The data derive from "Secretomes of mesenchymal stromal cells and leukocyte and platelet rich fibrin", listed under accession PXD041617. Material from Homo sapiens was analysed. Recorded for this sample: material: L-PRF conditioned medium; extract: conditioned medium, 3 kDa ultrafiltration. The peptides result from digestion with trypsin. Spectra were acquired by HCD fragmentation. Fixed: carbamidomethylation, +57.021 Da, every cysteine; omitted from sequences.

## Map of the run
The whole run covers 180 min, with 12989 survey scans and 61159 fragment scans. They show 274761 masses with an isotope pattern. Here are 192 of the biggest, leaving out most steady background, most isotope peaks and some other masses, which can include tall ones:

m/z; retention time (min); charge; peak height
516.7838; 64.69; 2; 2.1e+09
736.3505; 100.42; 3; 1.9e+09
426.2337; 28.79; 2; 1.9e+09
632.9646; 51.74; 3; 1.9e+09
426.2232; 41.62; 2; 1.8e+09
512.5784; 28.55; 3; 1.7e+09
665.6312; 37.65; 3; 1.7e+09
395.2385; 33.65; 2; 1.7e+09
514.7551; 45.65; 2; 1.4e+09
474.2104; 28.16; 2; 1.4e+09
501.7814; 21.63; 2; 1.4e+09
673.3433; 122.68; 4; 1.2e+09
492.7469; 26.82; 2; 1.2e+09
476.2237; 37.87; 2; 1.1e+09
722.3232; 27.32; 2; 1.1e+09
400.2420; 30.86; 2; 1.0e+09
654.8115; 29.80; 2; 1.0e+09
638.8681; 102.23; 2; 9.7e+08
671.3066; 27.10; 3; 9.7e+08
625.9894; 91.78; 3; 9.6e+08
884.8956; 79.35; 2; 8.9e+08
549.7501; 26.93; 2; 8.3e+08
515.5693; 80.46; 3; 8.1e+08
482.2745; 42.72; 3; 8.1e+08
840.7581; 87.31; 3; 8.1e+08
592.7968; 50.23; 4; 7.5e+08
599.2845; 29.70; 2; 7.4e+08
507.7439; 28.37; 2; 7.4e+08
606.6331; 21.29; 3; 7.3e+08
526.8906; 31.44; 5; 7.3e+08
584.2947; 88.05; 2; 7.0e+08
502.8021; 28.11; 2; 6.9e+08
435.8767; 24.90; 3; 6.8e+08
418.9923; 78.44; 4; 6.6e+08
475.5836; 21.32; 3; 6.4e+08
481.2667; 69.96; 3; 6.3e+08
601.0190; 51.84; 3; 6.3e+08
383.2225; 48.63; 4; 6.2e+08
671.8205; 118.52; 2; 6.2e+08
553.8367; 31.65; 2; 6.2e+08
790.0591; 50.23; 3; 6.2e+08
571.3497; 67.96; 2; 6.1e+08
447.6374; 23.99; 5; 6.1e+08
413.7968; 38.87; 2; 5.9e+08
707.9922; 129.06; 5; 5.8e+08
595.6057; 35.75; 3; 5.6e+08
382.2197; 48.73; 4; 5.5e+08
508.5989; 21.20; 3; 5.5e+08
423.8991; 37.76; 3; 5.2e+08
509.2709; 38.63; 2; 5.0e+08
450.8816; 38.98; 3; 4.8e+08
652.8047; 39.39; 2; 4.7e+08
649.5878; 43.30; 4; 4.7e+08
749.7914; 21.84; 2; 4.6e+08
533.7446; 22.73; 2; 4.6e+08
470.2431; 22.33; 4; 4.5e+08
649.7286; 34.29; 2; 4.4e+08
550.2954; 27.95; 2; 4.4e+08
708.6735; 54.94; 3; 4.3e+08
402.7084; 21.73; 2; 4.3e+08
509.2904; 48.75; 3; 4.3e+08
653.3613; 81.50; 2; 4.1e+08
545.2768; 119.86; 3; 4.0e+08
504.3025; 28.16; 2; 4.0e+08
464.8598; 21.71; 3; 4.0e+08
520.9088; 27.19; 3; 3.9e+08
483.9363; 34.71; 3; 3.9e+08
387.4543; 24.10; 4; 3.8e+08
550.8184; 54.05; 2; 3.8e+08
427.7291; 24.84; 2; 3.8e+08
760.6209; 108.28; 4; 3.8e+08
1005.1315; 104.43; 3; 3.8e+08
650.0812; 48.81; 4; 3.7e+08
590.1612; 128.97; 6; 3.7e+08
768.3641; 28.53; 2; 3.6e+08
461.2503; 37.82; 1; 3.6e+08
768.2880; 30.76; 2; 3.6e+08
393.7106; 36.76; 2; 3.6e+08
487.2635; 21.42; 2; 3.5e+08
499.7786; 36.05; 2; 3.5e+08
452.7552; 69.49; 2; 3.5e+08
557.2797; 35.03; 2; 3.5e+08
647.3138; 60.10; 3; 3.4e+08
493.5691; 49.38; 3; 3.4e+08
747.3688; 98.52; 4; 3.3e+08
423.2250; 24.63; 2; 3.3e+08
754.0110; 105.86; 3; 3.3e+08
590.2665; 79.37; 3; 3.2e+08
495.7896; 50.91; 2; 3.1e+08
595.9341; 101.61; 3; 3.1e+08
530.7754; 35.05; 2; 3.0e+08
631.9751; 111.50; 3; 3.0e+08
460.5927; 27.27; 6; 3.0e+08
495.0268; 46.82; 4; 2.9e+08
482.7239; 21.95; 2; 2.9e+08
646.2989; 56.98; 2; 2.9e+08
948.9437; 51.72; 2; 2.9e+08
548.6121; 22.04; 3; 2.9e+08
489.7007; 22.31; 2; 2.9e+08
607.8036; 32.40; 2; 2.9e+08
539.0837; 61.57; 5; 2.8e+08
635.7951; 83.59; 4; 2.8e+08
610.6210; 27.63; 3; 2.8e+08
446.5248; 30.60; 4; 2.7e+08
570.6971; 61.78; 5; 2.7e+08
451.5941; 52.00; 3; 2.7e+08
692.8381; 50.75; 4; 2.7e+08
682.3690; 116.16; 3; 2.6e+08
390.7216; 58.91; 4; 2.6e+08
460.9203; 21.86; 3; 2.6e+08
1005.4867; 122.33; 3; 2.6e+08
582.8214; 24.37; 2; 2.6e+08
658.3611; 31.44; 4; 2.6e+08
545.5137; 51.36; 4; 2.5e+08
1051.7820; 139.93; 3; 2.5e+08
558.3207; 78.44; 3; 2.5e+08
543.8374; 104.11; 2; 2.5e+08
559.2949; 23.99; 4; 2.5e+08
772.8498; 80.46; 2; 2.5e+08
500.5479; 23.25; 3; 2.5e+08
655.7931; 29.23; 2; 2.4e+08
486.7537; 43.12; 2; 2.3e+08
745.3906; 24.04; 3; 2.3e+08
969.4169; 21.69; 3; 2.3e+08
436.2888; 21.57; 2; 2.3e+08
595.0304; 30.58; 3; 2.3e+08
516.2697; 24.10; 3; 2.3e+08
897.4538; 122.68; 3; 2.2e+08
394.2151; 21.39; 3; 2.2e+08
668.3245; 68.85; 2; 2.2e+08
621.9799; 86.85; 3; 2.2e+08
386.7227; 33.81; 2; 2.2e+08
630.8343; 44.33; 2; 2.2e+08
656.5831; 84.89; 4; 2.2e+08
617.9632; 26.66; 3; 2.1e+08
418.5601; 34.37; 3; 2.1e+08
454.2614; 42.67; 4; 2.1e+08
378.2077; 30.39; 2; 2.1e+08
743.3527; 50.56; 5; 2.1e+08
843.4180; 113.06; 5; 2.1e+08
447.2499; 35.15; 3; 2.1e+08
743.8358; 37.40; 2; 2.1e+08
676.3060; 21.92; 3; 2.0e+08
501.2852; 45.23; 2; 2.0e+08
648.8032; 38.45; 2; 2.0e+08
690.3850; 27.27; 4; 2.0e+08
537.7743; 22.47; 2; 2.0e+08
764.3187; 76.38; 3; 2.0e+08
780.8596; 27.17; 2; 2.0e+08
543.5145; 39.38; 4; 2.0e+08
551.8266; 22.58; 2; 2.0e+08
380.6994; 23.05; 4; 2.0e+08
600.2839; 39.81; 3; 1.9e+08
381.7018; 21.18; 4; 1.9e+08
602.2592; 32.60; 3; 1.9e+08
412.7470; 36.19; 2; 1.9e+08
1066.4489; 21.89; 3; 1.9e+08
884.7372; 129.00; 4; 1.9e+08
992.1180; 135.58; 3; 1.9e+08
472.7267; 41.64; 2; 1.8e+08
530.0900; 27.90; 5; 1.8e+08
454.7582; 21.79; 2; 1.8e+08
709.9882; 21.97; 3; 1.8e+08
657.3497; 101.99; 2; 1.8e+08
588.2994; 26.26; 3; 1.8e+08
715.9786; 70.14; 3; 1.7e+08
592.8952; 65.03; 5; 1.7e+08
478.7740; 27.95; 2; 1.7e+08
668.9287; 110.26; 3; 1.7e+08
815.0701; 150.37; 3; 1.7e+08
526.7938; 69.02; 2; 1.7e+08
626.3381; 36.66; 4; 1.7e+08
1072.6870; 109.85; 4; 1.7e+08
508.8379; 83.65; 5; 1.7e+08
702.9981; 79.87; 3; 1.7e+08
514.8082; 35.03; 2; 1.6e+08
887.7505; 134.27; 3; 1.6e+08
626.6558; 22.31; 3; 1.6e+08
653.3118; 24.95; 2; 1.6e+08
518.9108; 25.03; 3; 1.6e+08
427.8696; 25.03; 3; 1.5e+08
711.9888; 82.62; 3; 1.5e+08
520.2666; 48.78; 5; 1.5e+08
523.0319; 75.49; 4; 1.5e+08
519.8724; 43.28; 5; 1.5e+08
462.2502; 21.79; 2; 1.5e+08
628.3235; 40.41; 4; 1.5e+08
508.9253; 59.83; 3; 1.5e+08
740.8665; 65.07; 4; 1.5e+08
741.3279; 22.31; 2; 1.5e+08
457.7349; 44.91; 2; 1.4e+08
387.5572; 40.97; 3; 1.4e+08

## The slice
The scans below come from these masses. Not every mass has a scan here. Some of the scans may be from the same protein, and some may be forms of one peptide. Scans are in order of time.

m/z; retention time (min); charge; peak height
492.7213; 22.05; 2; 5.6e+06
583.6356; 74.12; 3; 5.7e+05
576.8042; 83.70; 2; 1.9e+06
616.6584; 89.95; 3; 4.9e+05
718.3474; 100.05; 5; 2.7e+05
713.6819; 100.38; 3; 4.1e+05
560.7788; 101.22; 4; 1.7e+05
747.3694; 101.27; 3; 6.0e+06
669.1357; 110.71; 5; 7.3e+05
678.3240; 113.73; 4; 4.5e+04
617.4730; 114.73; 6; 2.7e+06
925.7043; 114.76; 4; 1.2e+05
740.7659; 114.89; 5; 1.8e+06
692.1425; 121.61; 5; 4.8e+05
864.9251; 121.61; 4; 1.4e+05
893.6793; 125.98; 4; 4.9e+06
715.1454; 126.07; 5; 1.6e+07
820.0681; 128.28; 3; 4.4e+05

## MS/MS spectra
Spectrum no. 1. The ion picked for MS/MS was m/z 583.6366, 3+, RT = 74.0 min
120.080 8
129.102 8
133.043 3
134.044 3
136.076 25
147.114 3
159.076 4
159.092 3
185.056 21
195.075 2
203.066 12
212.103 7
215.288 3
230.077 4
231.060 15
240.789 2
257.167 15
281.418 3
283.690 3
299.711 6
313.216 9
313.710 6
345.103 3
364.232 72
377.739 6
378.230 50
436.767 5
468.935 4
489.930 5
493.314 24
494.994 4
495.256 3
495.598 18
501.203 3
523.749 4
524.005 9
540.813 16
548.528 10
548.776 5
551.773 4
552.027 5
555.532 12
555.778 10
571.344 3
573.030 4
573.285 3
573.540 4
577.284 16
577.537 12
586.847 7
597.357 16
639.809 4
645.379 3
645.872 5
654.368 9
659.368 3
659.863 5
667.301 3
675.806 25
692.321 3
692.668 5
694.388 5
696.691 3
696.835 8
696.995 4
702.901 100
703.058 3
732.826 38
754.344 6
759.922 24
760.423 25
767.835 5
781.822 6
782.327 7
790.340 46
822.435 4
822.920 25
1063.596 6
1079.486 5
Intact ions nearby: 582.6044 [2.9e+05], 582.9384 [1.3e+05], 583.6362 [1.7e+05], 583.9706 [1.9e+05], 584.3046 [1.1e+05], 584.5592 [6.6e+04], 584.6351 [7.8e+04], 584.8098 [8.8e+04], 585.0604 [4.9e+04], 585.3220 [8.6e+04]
Rank 1: DDNPNLPRLVRPEVD
Assignment confidence: 99%
Interpreted peaks: y1 = 134.044, y9++ = 540.813, y10++ = 597.357, y11++ = 654.368, y12++ = 702.901, y12+++ = 468.935, y13++ = 759.922, b2 = 231.060, b3 = 345.103, b12++ = 694.388, y9-NH3 = 1063.596, y11-H2O++ = 645.379, y11-NH3++ = 645.872, a2 = 203.066, y13++ isotope = 760.423

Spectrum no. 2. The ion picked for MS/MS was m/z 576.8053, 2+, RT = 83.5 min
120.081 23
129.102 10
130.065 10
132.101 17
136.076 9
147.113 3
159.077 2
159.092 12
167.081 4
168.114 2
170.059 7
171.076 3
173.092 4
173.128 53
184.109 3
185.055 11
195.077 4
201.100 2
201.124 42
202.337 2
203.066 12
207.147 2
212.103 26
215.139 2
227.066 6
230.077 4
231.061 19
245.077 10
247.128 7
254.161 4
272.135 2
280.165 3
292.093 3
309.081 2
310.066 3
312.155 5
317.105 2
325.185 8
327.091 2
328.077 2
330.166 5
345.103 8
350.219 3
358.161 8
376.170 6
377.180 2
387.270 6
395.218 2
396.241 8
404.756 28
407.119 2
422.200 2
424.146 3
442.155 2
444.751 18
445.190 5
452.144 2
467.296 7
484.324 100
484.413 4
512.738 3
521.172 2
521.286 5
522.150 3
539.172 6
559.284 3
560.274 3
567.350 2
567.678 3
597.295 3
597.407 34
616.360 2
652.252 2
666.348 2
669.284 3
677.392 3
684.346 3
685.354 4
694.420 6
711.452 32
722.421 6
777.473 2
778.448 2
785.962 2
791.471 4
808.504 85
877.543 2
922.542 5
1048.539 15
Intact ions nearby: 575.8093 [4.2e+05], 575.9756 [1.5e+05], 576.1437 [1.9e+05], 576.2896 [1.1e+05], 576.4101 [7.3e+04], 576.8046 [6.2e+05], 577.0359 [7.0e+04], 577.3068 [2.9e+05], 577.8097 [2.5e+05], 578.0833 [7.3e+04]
Relative to scan 1, the neutral mass is about 596.29 Da lighter. Shared peaks include that scan's b2 and b3. Shifted by that mass, divided by the ion's charge: scan 1's y12++ to 404.756 (y7++ here).
Rank 1: DDNPNLPRLV
Assignment confidence: 99%
Interpreted peaks: y3 = 387.270, y4 = 484.324, y5 = 597.407, y6 = 711.452, y7 = 808.504, y7++ = 404.756, y8 = 922.542, b2 = 231.061, b3 = 345.103, b4 = 442.155, b6 = 669.284, y4-NH3 = 467.296, y6-NH3 = 694.420, y7-NH3 = 791.471, y7-NH3++ = 396.241, b3-H2O = 327.091, b3-NH3 = 328.077, b4-H2O = 424.146, b5-NH3 = 539.172, b6-NH3 = 652.252, a2 = 203.066, a3 = 317.105, int NP-CO = 184.109, int NP = 212.103, int DN = 230.077, int PR = 254.161, int PNL = 325.185

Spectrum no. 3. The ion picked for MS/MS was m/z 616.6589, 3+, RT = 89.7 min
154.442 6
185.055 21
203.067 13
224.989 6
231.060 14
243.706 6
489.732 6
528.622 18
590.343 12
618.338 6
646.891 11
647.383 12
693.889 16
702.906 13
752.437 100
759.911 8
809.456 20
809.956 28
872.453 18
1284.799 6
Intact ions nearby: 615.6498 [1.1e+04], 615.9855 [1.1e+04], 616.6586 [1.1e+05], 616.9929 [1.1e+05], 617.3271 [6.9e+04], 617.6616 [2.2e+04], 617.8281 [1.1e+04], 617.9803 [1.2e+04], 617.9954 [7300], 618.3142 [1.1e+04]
Relative to scan 1, this peptide measures about 99.07 Da heavier. Recurring here: scan 1's b2. Shifted by that mass, divided by the ion's charge: that scan's y9++ to 590.343 (y10++ here), y10++ to 646.891 (y11++ here), y12++ to 752.437 (y13++ here), y13++ to 809.456 (y14++ here).
Rank 1: DDNPNLPRLVRPEVDV
Assignment confidence: 90%
Interpreted peaks: y10++ = 590.343, y11++ = 646.891, y13++ = 752.437, y14++ = 809.456, b2 = 231.060, a2 = 203.067, y14++ isotope = 809.956

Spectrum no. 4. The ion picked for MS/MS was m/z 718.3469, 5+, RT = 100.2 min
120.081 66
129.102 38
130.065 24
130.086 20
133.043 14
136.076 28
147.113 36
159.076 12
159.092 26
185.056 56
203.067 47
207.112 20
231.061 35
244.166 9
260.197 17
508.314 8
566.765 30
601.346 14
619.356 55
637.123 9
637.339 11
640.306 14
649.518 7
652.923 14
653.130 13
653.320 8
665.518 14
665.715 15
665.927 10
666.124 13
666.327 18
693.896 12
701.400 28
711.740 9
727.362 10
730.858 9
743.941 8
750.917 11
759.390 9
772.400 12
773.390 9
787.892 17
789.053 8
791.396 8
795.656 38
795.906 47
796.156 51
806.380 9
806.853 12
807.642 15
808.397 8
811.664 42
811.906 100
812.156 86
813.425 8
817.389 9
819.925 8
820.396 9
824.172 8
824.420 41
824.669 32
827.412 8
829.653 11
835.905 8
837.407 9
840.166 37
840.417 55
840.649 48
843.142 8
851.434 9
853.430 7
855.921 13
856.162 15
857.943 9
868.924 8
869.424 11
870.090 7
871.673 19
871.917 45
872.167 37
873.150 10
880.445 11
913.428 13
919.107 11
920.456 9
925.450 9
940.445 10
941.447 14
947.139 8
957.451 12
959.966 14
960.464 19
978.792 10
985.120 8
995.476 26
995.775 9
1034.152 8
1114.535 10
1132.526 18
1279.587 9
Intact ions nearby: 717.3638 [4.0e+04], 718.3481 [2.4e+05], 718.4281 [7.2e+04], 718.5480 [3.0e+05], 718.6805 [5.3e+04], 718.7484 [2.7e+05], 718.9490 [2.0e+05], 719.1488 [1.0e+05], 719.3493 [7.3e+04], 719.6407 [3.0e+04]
Rank 1: DDNPNLPRLVRPEVDVM(+15.99)CTAFHDNEETFLK
Assignment confidence: 90%
Interpreted peaks: y1 = 147.113, y2 = 260.197, y4 = 508.314, y7 = 880.445, y8 = 995.476, y9 = 1132.526, y9++ = 566.765, y10 = 1279.587, y10++ = 640.306, b2 = 231.061, b24+++ = 941.447, y1-H2O = 129.102, y1-NH3 = 130.086, y5-H2O = 619.356, y9-H2O = 1114.535, b11-NH3++ = 637.339, a2 = 203.067, imm(F) = 120.081, imm(C(cam)) = 133.043

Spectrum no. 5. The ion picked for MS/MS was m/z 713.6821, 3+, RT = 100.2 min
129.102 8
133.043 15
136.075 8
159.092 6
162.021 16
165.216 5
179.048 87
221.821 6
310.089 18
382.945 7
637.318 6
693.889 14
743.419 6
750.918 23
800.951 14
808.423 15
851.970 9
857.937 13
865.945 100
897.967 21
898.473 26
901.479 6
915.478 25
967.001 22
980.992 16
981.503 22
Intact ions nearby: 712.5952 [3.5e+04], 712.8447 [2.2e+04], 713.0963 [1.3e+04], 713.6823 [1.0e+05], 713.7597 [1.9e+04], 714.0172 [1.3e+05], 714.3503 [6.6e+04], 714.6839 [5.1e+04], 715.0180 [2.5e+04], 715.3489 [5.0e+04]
Rank 1: DDNPNLPRLVRPEVDVMC
Assignment confidence: 90%
Interpreted peaks: y1 = 179.048, y2 = 310.089, y15++ = 897.967, b14++ = 808.423, b15++ = 865.945, b16++ = 915.478, b17++ = 980.992, imm(C(cam)) = 133.043, y15++ isotope = 898.473

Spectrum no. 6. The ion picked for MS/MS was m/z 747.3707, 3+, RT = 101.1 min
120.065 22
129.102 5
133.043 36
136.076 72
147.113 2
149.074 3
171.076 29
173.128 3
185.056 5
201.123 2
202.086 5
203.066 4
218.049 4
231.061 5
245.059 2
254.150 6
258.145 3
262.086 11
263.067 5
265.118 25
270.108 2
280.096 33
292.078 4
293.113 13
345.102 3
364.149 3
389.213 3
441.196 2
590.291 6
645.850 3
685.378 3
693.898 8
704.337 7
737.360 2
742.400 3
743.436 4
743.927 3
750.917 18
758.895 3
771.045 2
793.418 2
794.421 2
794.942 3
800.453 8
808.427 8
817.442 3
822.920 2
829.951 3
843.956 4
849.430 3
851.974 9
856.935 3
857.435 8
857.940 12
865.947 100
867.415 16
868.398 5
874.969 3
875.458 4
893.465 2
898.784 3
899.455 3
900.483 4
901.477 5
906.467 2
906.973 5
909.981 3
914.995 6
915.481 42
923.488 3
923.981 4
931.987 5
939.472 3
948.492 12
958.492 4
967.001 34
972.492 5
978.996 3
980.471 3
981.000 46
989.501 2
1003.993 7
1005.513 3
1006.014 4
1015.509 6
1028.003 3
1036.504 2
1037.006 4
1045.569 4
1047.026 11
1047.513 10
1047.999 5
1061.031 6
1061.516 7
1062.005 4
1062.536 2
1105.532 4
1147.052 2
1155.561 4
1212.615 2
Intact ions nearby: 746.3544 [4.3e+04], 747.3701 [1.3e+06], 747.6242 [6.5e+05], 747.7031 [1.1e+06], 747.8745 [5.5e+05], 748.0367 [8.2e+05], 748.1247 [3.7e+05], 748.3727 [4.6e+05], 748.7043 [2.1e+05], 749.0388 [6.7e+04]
Against scan 5, this peptide measures about 101.07 Da heavier. Shared peaks include scan 5's b14++, b15++, b16++ and b17++. Moved by the same mass, divided by the ion's charge: scan 5's y15++ to 948.492 (y16++ here).
Rank 1: DDNPNLPRLVRPEVDVMCT
Assignment confidence: 90%
Interpreted peaks: y1 = 120.065, y2 = 280.096, y16++ = 948.492, y17++ = 1005.513, b2 = 231.061, b3 = 345.102, b11++ = 645.850, b13++ = 758.895, b14++ = 808.427, b15++ = 865.947, b16++ = 915.481, b17++ = 981.000, y2-H2O = 262.086, b12-H2O++ = 685.378, b15-H2O++ = 856.935, b15-NH3++ = 857.435, b16-H2O++ = 906.467, b16-NH3++ = 906.973, b17-NH3++ = 972.492, a2 = 203.066, int PEVD = 441.196, imm(C(cam)) = 133.043, b15-NH3++ isotope = 857.940, y17++ isotope = 1006.014

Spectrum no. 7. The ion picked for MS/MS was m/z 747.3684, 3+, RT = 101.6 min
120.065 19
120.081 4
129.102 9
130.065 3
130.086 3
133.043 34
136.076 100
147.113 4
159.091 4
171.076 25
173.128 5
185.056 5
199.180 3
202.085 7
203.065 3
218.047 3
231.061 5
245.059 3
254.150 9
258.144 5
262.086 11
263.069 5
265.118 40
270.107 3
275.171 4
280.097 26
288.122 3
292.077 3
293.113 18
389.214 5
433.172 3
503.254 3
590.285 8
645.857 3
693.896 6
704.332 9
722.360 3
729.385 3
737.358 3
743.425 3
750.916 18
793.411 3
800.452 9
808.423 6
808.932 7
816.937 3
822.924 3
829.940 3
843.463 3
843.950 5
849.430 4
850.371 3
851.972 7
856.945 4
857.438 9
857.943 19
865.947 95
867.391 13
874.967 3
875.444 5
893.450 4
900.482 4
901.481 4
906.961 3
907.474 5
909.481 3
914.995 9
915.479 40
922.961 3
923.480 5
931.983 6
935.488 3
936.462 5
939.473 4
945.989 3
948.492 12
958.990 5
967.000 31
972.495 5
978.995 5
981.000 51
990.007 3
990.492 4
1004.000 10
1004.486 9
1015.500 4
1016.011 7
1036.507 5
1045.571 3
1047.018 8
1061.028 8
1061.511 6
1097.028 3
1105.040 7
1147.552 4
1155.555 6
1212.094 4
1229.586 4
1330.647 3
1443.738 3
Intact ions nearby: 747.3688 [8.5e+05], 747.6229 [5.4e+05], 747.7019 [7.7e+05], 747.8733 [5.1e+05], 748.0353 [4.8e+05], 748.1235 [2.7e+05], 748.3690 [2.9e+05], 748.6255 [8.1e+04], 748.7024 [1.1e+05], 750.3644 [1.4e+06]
The same precursor as scan 6 and at about the same time. The peaks in common include scan 6's b11++, b14++, b15++, b16++, b17++, y1, y2 and y16++.
Rank 1: DDNPNLPRLVRPEVDVMCT
Assignment confidence: 90%
Interpreted peaks: y1 = 120.065, y2 = 280.097, y16++ = 948.492, b2 = 231.061, b11++ = 645.857, b14++ = 808.423, b15++ = 865.947, b16++ = 915.479, b17++ = 981.000, b18++ = 1061.028, y2-H2O = 262.086, b15-H2O++ = 856.945, b15-NH3++ = 857.438, b16-NH3++ = 906.961, b17-NH3++ = 972.495, a2 = 203.065, imm(C(cam)) = 133.043, b14++ isotope = 808.932, b15-NH3++ isotope = 857.943

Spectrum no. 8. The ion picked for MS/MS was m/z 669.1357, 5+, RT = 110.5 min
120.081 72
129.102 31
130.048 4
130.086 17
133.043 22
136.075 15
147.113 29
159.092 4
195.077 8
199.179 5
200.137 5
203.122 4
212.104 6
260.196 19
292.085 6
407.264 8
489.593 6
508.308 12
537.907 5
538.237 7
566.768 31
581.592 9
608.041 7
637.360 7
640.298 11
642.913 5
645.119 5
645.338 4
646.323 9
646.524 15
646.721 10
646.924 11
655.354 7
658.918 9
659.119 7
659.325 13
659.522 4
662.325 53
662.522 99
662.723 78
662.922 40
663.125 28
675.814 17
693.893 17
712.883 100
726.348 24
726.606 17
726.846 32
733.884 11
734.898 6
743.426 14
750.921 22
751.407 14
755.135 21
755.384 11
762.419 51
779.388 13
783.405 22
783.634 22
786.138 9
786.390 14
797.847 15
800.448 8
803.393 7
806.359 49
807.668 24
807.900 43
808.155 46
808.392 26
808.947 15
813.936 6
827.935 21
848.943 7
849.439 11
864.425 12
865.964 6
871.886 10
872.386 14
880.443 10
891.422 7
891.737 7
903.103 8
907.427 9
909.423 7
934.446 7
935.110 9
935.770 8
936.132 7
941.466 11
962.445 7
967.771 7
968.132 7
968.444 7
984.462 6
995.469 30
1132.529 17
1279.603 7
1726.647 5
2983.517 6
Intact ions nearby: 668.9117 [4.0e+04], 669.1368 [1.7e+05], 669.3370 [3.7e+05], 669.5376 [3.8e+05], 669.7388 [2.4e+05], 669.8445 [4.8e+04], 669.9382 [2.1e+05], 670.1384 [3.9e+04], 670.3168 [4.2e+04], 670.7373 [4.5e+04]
Against scan 4, this peptide measures about 246.06 Da lighter. The peaks in common include that scan's y2, y4, y7, y8, y9, y9++, y10 and y10++.
Rank 1: NPNLPRLVRPEVDVMCTAFHDNEETFLK
Assignment confidence: 99%
Interpreted peaks: y1 = 147.113, y2 = 260.196, y3 = 407.264, y4 = 508.308, y5 = 637.360, y7 = 880.443, y8 = 995.469, y9 = 1132.529, y9++ = 566.768, y10 = 1279.603, y10++ = 640.298, y11++ = 675.814, y12++ = 726.348, y13++ = 806.359, y13+++ = 537.907, y14++ = 871.886, y14+++ = 581.592, y23+++ = 936.132, y27^5 = 646.323, b2 = 212.104, b13++ = 750.921, b14++ = 800.448, b15++ = 865.964, y1-H2O = 129.102, y1-NH3 = 130.086, y13-NH3++ = 797.847, b2-NH3 = 195.077, imm(F) = 120.081, imm(C(cam)) = 133.043, y13+++ isotope = 538.237, y27^5 isotope = 646.524, y27^5 2nd isotope = 646.721, y27^5 3rd isotope = 646.924, y12++ isotope = 726.846, y14++ isotope = 872.386

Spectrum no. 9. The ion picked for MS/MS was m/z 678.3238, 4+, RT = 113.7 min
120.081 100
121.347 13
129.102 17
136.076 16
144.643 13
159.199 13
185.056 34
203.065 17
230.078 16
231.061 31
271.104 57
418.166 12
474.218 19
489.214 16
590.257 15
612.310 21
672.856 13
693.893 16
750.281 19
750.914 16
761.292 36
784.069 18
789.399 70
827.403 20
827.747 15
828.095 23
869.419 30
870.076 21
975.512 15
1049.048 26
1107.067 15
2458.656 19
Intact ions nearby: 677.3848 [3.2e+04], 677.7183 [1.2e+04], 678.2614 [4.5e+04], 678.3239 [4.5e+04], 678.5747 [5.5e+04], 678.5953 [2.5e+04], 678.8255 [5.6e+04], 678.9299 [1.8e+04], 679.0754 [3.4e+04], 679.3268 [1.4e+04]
Compared with scan 7, the neutral mass is about 470.18 Da heavier. The peaks in common include that scan's b2. Shifted by that mass: that scan's y1 to 590.257 (y5 here), y2 to 750.281 (y6 here).
Rank 1: DDNPNLPRLVRPEVDVMCTAFHD
Assignment confidence: 90%
Interpreted peaks: y2 = 271.104, y3 = 418.166, y4 = 489.214, y5 = 590.257, y6 = 750.281, y20+++ = 789.399, y21+++ = 827.403, b2 = 231.061, a2 = 203.065, int DN = 230.078, imm(F) = 120.081

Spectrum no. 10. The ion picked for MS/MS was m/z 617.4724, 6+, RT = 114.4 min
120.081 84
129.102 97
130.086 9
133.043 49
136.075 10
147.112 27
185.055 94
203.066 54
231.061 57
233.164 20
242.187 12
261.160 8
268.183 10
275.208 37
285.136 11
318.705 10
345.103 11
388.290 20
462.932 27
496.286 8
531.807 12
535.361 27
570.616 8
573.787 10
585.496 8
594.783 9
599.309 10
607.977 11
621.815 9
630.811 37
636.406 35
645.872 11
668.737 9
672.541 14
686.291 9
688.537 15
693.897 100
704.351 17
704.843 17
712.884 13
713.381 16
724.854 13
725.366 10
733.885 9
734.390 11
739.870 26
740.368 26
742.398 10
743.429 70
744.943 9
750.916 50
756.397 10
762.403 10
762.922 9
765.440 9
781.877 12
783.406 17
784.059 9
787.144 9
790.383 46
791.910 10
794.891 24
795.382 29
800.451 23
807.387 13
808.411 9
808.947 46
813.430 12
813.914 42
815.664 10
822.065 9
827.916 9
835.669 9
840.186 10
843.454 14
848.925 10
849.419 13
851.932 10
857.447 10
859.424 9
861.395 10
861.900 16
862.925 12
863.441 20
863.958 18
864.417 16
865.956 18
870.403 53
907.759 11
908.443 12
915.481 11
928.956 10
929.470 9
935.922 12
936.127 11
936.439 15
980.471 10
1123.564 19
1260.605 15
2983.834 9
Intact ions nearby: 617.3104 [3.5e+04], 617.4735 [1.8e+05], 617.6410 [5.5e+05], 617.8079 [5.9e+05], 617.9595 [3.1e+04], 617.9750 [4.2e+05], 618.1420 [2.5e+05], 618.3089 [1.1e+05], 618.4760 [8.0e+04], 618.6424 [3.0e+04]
Compared with scan 6, the neutral mass is about 1459.70 Da heavier. The peaks in common include scan 6's b2, b3, b15++ and b16++.
Rank 1: DDNPNLPRLVRPEVDVMCTAFHDNEETFLKK
Assignment confidence: 99%
Interpreted peaks: y1 = 147.112, y2 = 275.208, y3 = 388.290, y4 = 535.361, y4++ = 268.183, y5 = 636.406, y5++ = 318.705, y6 = 765.440, y9 = 1123.564, y10 = 1260.605, y10++ = 630.811, y11++ = 704.351, y12++ = 739.870, y13++ = 790.383, y14++ = 870.403, y15++ = 935.922, b2 = 231.061, b3 = 345.103, b15++ = 865.956, b16++ = 915.481, y1-H2O = 129.102, y1-NH3 = 130.086, y10-H2O++ = 621.815, y13-NH3++ = 781.877, y14-H2O++ = 861.395, y14-NH3++ = 861.900, b15-NH3++ = 857.447, a2 = 203.066, imm(F) = 120.081, imm(C(cam)) = 133.043, y12++ isotope = 740.368

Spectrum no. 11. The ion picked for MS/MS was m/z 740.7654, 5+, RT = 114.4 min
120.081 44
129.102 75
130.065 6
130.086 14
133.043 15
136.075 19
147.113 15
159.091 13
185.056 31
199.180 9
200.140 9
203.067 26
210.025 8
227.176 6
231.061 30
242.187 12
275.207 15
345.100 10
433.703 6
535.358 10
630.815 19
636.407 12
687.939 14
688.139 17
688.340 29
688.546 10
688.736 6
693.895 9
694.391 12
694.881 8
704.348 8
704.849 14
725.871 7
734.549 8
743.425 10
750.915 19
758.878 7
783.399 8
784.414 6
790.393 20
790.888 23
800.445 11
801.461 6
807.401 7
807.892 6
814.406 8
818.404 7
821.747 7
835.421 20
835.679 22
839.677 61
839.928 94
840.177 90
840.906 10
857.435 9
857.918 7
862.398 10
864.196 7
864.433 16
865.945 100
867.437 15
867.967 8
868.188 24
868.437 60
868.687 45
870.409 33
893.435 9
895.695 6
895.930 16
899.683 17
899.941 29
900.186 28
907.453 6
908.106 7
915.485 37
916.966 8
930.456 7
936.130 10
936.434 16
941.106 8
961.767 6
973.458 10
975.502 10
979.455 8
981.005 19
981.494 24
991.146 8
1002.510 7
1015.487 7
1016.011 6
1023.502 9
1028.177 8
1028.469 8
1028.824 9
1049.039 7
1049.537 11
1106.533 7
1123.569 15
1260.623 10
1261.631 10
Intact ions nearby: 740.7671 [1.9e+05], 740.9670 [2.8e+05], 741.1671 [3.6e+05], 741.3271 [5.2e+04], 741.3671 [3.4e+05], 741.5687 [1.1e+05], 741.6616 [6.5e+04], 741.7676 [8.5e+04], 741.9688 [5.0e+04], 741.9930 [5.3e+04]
The same neutral mass as scan 10, at another charge and at about the same time. Shared peaks include scan 10's y4, y5, y9, y10, y10++, y11++, y13++ and y14++.
Rank 1: DDNPNLPRLVRPEVDVMCTAFHDNEETFLKK
Assignment confidence: 90%
Interpreted peaks: y1 = 147.113, y2 = 275.207, y4 = 535.358, y5 = 636.407, y9 = 1123.569, y10 = 1260.623, y10++ = 630.815, y11++ = 704.348, y13++ = 790.393, y14++ = 870.409, b2 = 231.061, b3 = 345.100, b15++ = 865.945, b16++ = 915.485, b17++ = 981.005, y1-H2O = 129.102, y1-NH3 = 130.086, y9-NH3 = 1106.533, b15-NH3++ = 857.435, a2 = 203.067, imm(F) = 120.081, imm(C(cam)) = 133.043, y13++ isotope = 790.888, y10 isotope = 1261.631

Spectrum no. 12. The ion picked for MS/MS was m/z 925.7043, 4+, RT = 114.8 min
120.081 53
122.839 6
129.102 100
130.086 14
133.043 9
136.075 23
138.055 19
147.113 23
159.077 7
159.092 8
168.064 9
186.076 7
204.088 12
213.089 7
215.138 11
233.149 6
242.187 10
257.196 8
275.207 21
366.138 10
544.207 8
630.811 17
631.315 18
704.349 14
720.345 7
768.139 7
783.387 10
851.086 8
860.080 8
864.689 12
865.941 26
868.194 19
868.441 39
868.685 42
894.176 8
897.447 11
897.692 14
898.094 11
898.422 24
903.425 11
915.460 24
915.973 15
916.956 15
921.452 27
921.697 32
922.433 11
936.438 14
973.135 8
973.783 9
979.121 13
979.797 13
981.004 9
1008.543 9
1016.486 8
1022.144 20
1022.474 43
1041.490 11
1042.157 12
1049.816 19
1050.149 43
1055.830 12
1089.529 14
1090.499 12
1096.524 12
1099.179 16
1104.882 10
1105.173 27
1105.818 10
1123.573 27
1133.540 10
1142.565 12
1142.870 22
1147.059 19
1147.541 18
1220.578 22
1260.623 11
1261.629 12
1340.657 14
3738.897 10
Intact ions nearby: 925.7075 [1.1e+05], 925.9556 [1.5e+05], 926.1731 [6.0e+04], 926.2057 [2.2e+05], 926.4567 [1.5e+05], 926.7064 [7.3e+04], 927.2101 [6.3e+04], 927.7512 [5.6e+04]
The same neutral mass as scan 11, in a different charge state and at about the same time. Recurring here: that scan's b15++, b17++, y1, y2, y9, y10, y10++ and y11++.
Rank 1: DDNPNLPRLVRPEVDVMCTAFHDNEETFLKK
Assignment confidence: 90%
Interpreted peaks: y1 = 147.113, y2 = 275.207, y8 = 1008.543, y9 = 1123.573, y10 = 1260.623, y10++ = 630.811, y11++ = 704.349, y29++++ = 868.194, b8 = 922.433, b15++ = 865.941, b17++ = 981.004, b20++ = 1147.059, b21++ = 1220.578, b23+++ = 898.094, b25+++ = 979.121, b26+++ = 1022.144, b27+++ = 1055.830, y1-H2O = 129.102, y1-NH3 = 130.086, y2-H2O = 257.196, parent-NH3++++ = 921.452, imm(F) = 120.081, imm(C(cam)) = 133.043, y10++ isotope = 631.315, y29++++ isotope = 868.441, y29++++ 2nd isotope = 868.685, b23+++ isotope = 898.422, parent-NH3++++ isotope = 921.697, b26+++ isotope = 1022.474, y10 isotope = 1261.629

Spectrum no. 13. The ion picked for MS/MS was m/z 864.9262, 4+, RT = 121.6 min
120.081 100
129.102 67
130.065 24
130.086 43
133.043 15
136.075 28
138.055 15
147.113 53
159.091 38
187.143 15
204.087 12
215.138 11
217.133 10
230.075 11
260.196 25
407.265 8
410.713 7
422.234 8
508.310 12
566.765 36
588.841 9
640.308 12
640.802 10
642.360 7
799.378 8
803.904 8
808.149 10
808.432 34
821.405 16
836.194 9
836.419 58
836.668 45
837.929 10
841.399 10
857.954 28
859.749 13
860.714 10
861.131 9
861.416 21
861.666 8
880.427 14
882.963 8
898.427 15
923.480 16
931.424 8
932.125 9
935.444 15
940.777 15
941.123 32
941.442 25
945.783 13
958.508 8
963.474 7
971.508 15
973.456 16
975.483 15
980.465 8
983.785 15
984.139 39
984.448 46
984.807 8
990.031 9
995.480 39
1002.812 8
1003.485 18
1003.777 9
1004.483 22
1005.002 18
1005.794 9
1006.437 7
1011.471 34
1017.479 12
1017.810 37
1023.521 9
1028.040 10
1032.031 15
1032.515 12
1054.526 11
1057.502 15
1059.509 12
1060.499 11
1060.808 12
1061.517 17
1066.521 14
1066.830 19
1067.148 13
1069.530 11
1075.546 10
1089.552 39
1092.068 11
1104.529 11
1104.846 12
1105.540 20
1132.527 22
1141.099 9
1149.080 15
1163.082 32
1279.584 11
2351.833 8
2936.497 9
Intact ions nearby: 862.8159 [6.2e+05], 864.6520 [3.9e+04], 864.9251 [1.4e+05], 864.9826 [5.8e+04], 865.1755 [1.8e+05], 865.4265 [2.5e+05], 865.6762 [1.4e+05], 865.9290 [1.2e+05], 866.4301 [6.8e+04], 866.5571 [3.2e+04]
Compared with scan 8, this peptide measures about 115.03 Da heavier. The peaks in common include that scan's y3, y4, y7, y8, y9, y9++, y10 and y10++. Shifted by that mass, divided by the ion's charge: that scan's b13++ to 808.432 (b14++ here), b14++ to 857.954 (b15++ here), b15++ to 923.480 (b16++ here).
Rank 1: DNPNLPRLVRPEVDVMCTAFHDNEETFLK
Assignment confidence: 99%
Interpreted peaks: y1 = 147.113, y2 = 260.196, y3 = 407.265, y4 = 508.310, y7 = 880.427, y8 = 995.480, y9 = 1132.527, y9++ = 566.765, y10 = 1279.584, y10++ = 640.308, b2 = 230.075, b14++ = 808.432, b15++ = 857.954, b16++ = 923.480, b17++ = 1003.485, b19++ = 1089.552, b20++ = 1163.082, b21+++ = 821.405, b22+++ = 859.749, b24+++ = 940.777, b25+++ = 983.785, b26+++ = 1017.479, y1-H2O = 129.102, y1-NH3 = 130.086, imm(F) = 120.081, imm(C(cam)) = 133.043, b26+++ isotope = 1017.810

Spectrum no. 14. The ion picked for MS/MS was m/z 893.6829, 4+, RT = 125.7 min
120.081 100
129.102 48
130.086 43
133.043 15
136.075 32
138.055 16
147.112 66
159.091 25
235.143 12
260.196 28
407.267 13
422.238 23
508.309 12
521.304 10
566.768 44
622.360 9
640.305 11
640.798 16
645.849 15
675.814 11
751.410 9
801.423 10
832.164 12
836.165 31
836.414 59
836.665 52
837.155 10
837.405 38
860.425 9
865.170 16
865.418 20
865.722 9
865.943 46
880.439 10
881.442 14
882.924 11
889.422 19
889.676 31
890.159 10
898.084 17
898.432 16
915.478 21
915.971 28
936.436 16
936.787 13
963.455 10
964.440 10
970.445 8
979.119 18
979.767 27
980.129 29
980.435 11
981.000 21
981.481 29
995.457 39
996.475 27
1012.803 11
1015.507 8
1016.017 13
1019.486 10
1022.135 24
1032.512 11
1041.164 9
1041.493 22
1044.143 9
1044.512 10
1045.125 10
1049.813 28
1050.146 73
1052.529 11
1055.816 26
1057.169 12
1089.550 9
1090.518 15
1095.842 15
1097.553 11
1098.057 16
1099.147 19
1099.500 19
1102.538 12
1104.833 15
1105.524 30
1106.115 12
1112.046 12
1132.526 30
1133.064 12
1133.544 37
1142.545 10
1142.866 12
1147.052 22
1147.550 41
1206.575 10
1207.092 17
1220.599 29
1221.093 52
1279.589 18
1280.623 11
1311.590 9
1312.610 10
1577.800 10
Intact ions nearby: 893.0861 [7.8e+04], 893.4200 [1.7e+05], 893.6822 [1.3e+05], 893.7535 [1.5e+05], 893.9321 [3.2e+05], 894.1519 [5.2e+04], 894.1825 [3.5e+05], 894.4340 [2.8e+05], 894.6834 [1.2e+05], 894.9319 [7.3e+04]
Relative to scan 4, the neutral mass is about 16.00 Da lighter. The peaks in common include scan 4's y2, y4, y7, y8, y9, y9++, y10 and y10++.
Rank 1: DDNPNLPRLVRPEVDVMCTAFHDNEETFLK
Assignment confidence: 90%
Interpreted peaks: y1 = 147.112, y2 = 260.196, y3 = 407.267, y4 = 508.309, y7 = 880.439, y8 = 995.457, y9 = 1132.526, y9++ = 566.768, y10 = 1279.589, y10++ = 640.305, y11++ = 675.814, y28++++ = 836.165, b11++ = 645.849, b15++ = 865.943, b16++ = 915.478, b17++ = 981.000, b20++ = 1147.052, b21++ = 1220.599, b23+++ = 898.084, b25+++ = 979.119, b26+++ = 1022.135, b27+++ = 1055.816, b28+++ = 1104.833, b29+++ = 1142.545, y1-H2O = 129.102, y1-NH3 = 130.086, b19-H2O++ = 1102.538, b22-NH3++ = 1280.623, parent-NH3++++ = 889.422, int PNLP = 422.238, imm(F) = 120.081, imm(C(cam)) = 133.043, y28++++ isotope = 836.414, y28++++ 2nd isotope = 836.665, parent-NH3++++ isotope = 889.676, b20++ isotope = 1147.550, b21++ isotope = 1221.093

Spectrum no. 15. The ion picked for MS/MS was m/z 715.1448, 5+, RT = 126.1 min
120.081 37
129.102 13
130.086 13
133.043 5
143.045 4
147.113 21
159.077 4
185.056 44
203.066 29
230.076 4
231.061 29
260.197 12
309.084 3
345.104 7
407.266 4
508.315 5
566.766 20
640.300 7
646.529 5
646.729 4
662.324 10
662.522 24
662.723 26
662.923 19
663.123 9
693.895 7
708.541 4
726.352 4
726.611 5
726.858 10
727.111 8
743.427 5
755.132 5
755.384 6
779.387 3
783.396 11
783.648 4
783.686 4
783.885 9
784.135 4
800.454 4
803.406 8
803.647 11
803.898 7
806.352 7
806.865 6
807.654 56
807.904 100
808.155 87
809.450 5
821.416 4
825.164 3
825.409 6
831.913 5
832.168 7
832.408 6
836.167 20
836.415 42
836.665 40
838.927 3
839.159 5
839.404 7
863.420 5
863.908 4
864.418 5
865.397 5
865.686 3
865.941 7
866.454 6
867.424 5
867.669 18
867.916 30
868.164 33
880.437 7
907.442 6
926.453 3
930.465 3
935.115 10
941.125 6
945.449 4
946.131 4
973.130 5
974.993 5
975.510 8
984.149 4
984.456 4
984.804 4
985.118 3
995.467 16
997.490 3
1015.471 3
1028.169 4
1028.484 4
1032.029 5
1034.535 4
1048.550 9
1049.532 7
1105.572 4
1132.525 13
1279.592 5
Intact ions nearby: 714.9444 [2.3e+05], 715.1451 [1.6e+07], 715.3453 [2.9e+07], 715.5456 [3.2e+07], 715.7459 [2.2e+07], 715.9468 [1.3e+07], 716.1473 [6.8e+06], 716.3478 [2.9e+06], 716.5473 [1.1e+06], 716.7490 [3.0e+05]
The same neutral mass as scan 14, at another charge and at about the same time. Shared peaks include scan 14's y3, y4, y7, y8, y9, y9++, y10 and y10++.
Rank 1: DDNPNLPRLVRPEVDVMCTAFHDNEETFLK
Assignment confidence: 90%
Interpreted peaks: y1 = 147.113, y2 = 260.197, y3 = 407.266, y4 = 508.315, y7 = 880.437, y8 = 995.467, y9 = 1132.525, y9++ = 566.766, y10 = 1279.592, y10++ = 640.300, y13++ = 806.352, b2 = 231.061, b3 = 345.104, b15++ = 865.941, y1-H2O = 129.102, y1-NH3 = 130.086, y7-NH3 = 863.420, a2 = 203.066, imm(F) = 120.081, imm(C(cam)) = 133.043, y7-NH3 isotope = 864.418

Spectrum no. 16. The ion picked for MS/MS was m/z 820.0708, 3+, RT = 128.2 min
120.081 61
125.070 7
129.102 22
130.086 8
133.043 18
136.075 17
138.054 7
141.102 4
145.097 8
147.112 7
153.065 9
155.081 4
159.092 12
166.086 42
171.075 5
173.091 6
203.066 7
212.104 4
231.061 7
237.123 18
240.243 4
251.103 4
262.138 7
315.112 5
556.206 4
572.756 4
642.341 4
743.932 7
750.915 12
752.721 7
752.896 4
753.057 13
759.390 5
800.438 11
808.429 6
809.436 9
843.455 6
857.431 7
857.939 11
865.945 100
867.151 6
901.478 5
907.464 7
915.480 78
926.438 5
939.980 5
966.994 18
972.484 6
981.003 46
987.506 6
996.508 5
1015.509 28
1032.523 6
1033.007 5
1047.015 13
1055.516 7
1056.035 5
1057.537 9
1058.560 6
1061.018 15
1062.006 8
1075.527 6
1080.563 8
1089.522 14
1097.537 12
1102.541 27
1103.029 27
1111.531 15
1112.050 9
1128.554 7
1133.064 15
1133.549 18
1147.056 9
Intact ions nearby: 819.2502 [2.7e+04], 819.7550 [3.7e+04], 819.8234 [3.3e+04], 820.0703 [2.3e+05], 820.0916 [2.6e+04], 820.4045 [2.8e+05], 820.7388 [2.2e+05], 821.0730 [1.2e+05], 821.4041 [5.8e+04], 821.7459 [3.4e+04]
Relative to scan 6, this peptide measures about 218.10 Da heavier. Recurring here: scan 6's b2, b14++, b15++, b16++ and b17++. Shifted by that mass, divided by the ion's charge: that scan's y16++ to 1057.537 (y18++ here).
Rank 1: DDNPNLPRLVRPEVDVMCTAF
Assignment confidence: 99%
Interpreted peaks: y1 = 166.086, y2 = 237.123, y18++ = 1057.537, b2 = 231.061, b5 = 556.206, b14++ = 808.429, b15++ = 865.945, b16++ = 915.480, b17++ = 981.003, b18++ = 1061.018, b19++ = 1111.531, b20++ = 1147.056, b15-NH3++ = 857.431, b17-NH3++ = 972.484, b19-H2O++ = 1102.541, b19-NH3++ = 1103.029, a2 = 203.066, int TA-CO = 145.097, int TA-H2O = 155.081, int TA = 173.091, int NP = 212.104, imm(F) = 120.081, imm(C(cam)) = 133.043, b15-NH3++ isotope = 857.939

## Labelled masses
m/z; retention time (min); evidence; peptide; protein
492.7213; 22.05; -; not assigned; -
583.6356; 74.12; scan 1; DDNPNLPRLVRPEVD; ALB
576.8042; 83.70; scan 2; DDNPNLPRLV; ALB
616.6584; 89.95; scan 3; DDNPNLPRLVRPEVDV; ALB
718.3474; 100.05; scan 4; DDNPNLPRLVRPEVDVM(+15.99)CTAFHDNEETFLK; ALB
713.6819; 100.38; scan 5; DDNPNLPRLVRPEVDVMC; ALB
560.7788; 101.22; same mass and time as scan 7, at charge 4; DDNPNLPRLVRPEVDVMCT; ALB
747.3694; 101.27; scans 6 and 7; DDNPNLPRLVRPEVDVMCT; ALB
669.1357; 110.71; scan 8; NPNLPRLVRPEVDVMCTAFHDNEETFLK; ALB
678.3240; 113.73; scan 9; DDNPNLPRLVRPEVDVMCTAFHD; ALB
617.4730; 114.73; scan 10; DDNPNLPRLVRPEVDVMCTAFHDNEETFLKK; ALB
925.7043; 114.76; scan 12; DDNPNLPRLVRPEVDVMCTAFHDNEETFLKK; ALB
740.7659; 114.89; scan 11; DDNPNLPRLVRPEVDVMCTAFHDNEETFLKK; ALB
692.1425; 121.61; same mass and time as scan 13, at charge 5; DNPNLPRLVRPEVDVMCTAFHDNEETFLK; ALB
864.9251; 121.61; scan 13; DNPNLPRLVRPEVDVMCTAFHDNEETFLK; ALB
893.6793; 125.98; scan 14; DDNPNLPRLVRPEVDVMCTAFHDNEETFLK; ALB
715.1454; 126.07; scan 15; DDNPNLPRLVRPEVDVMCTAFHDNEETFLK; ALB
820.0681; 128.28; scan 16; DDNPNLPRLVRPEVDVMCTAF; ALB

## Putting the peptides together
- Scans 1, 2, 3, 4, 5, 6, 7, 8, 9, 10, 11, 12, 13, 14, 15 and 16: 11 peptides of Albumin (ALB, P02768). These scans cover residues 131-161 of its 609 residues.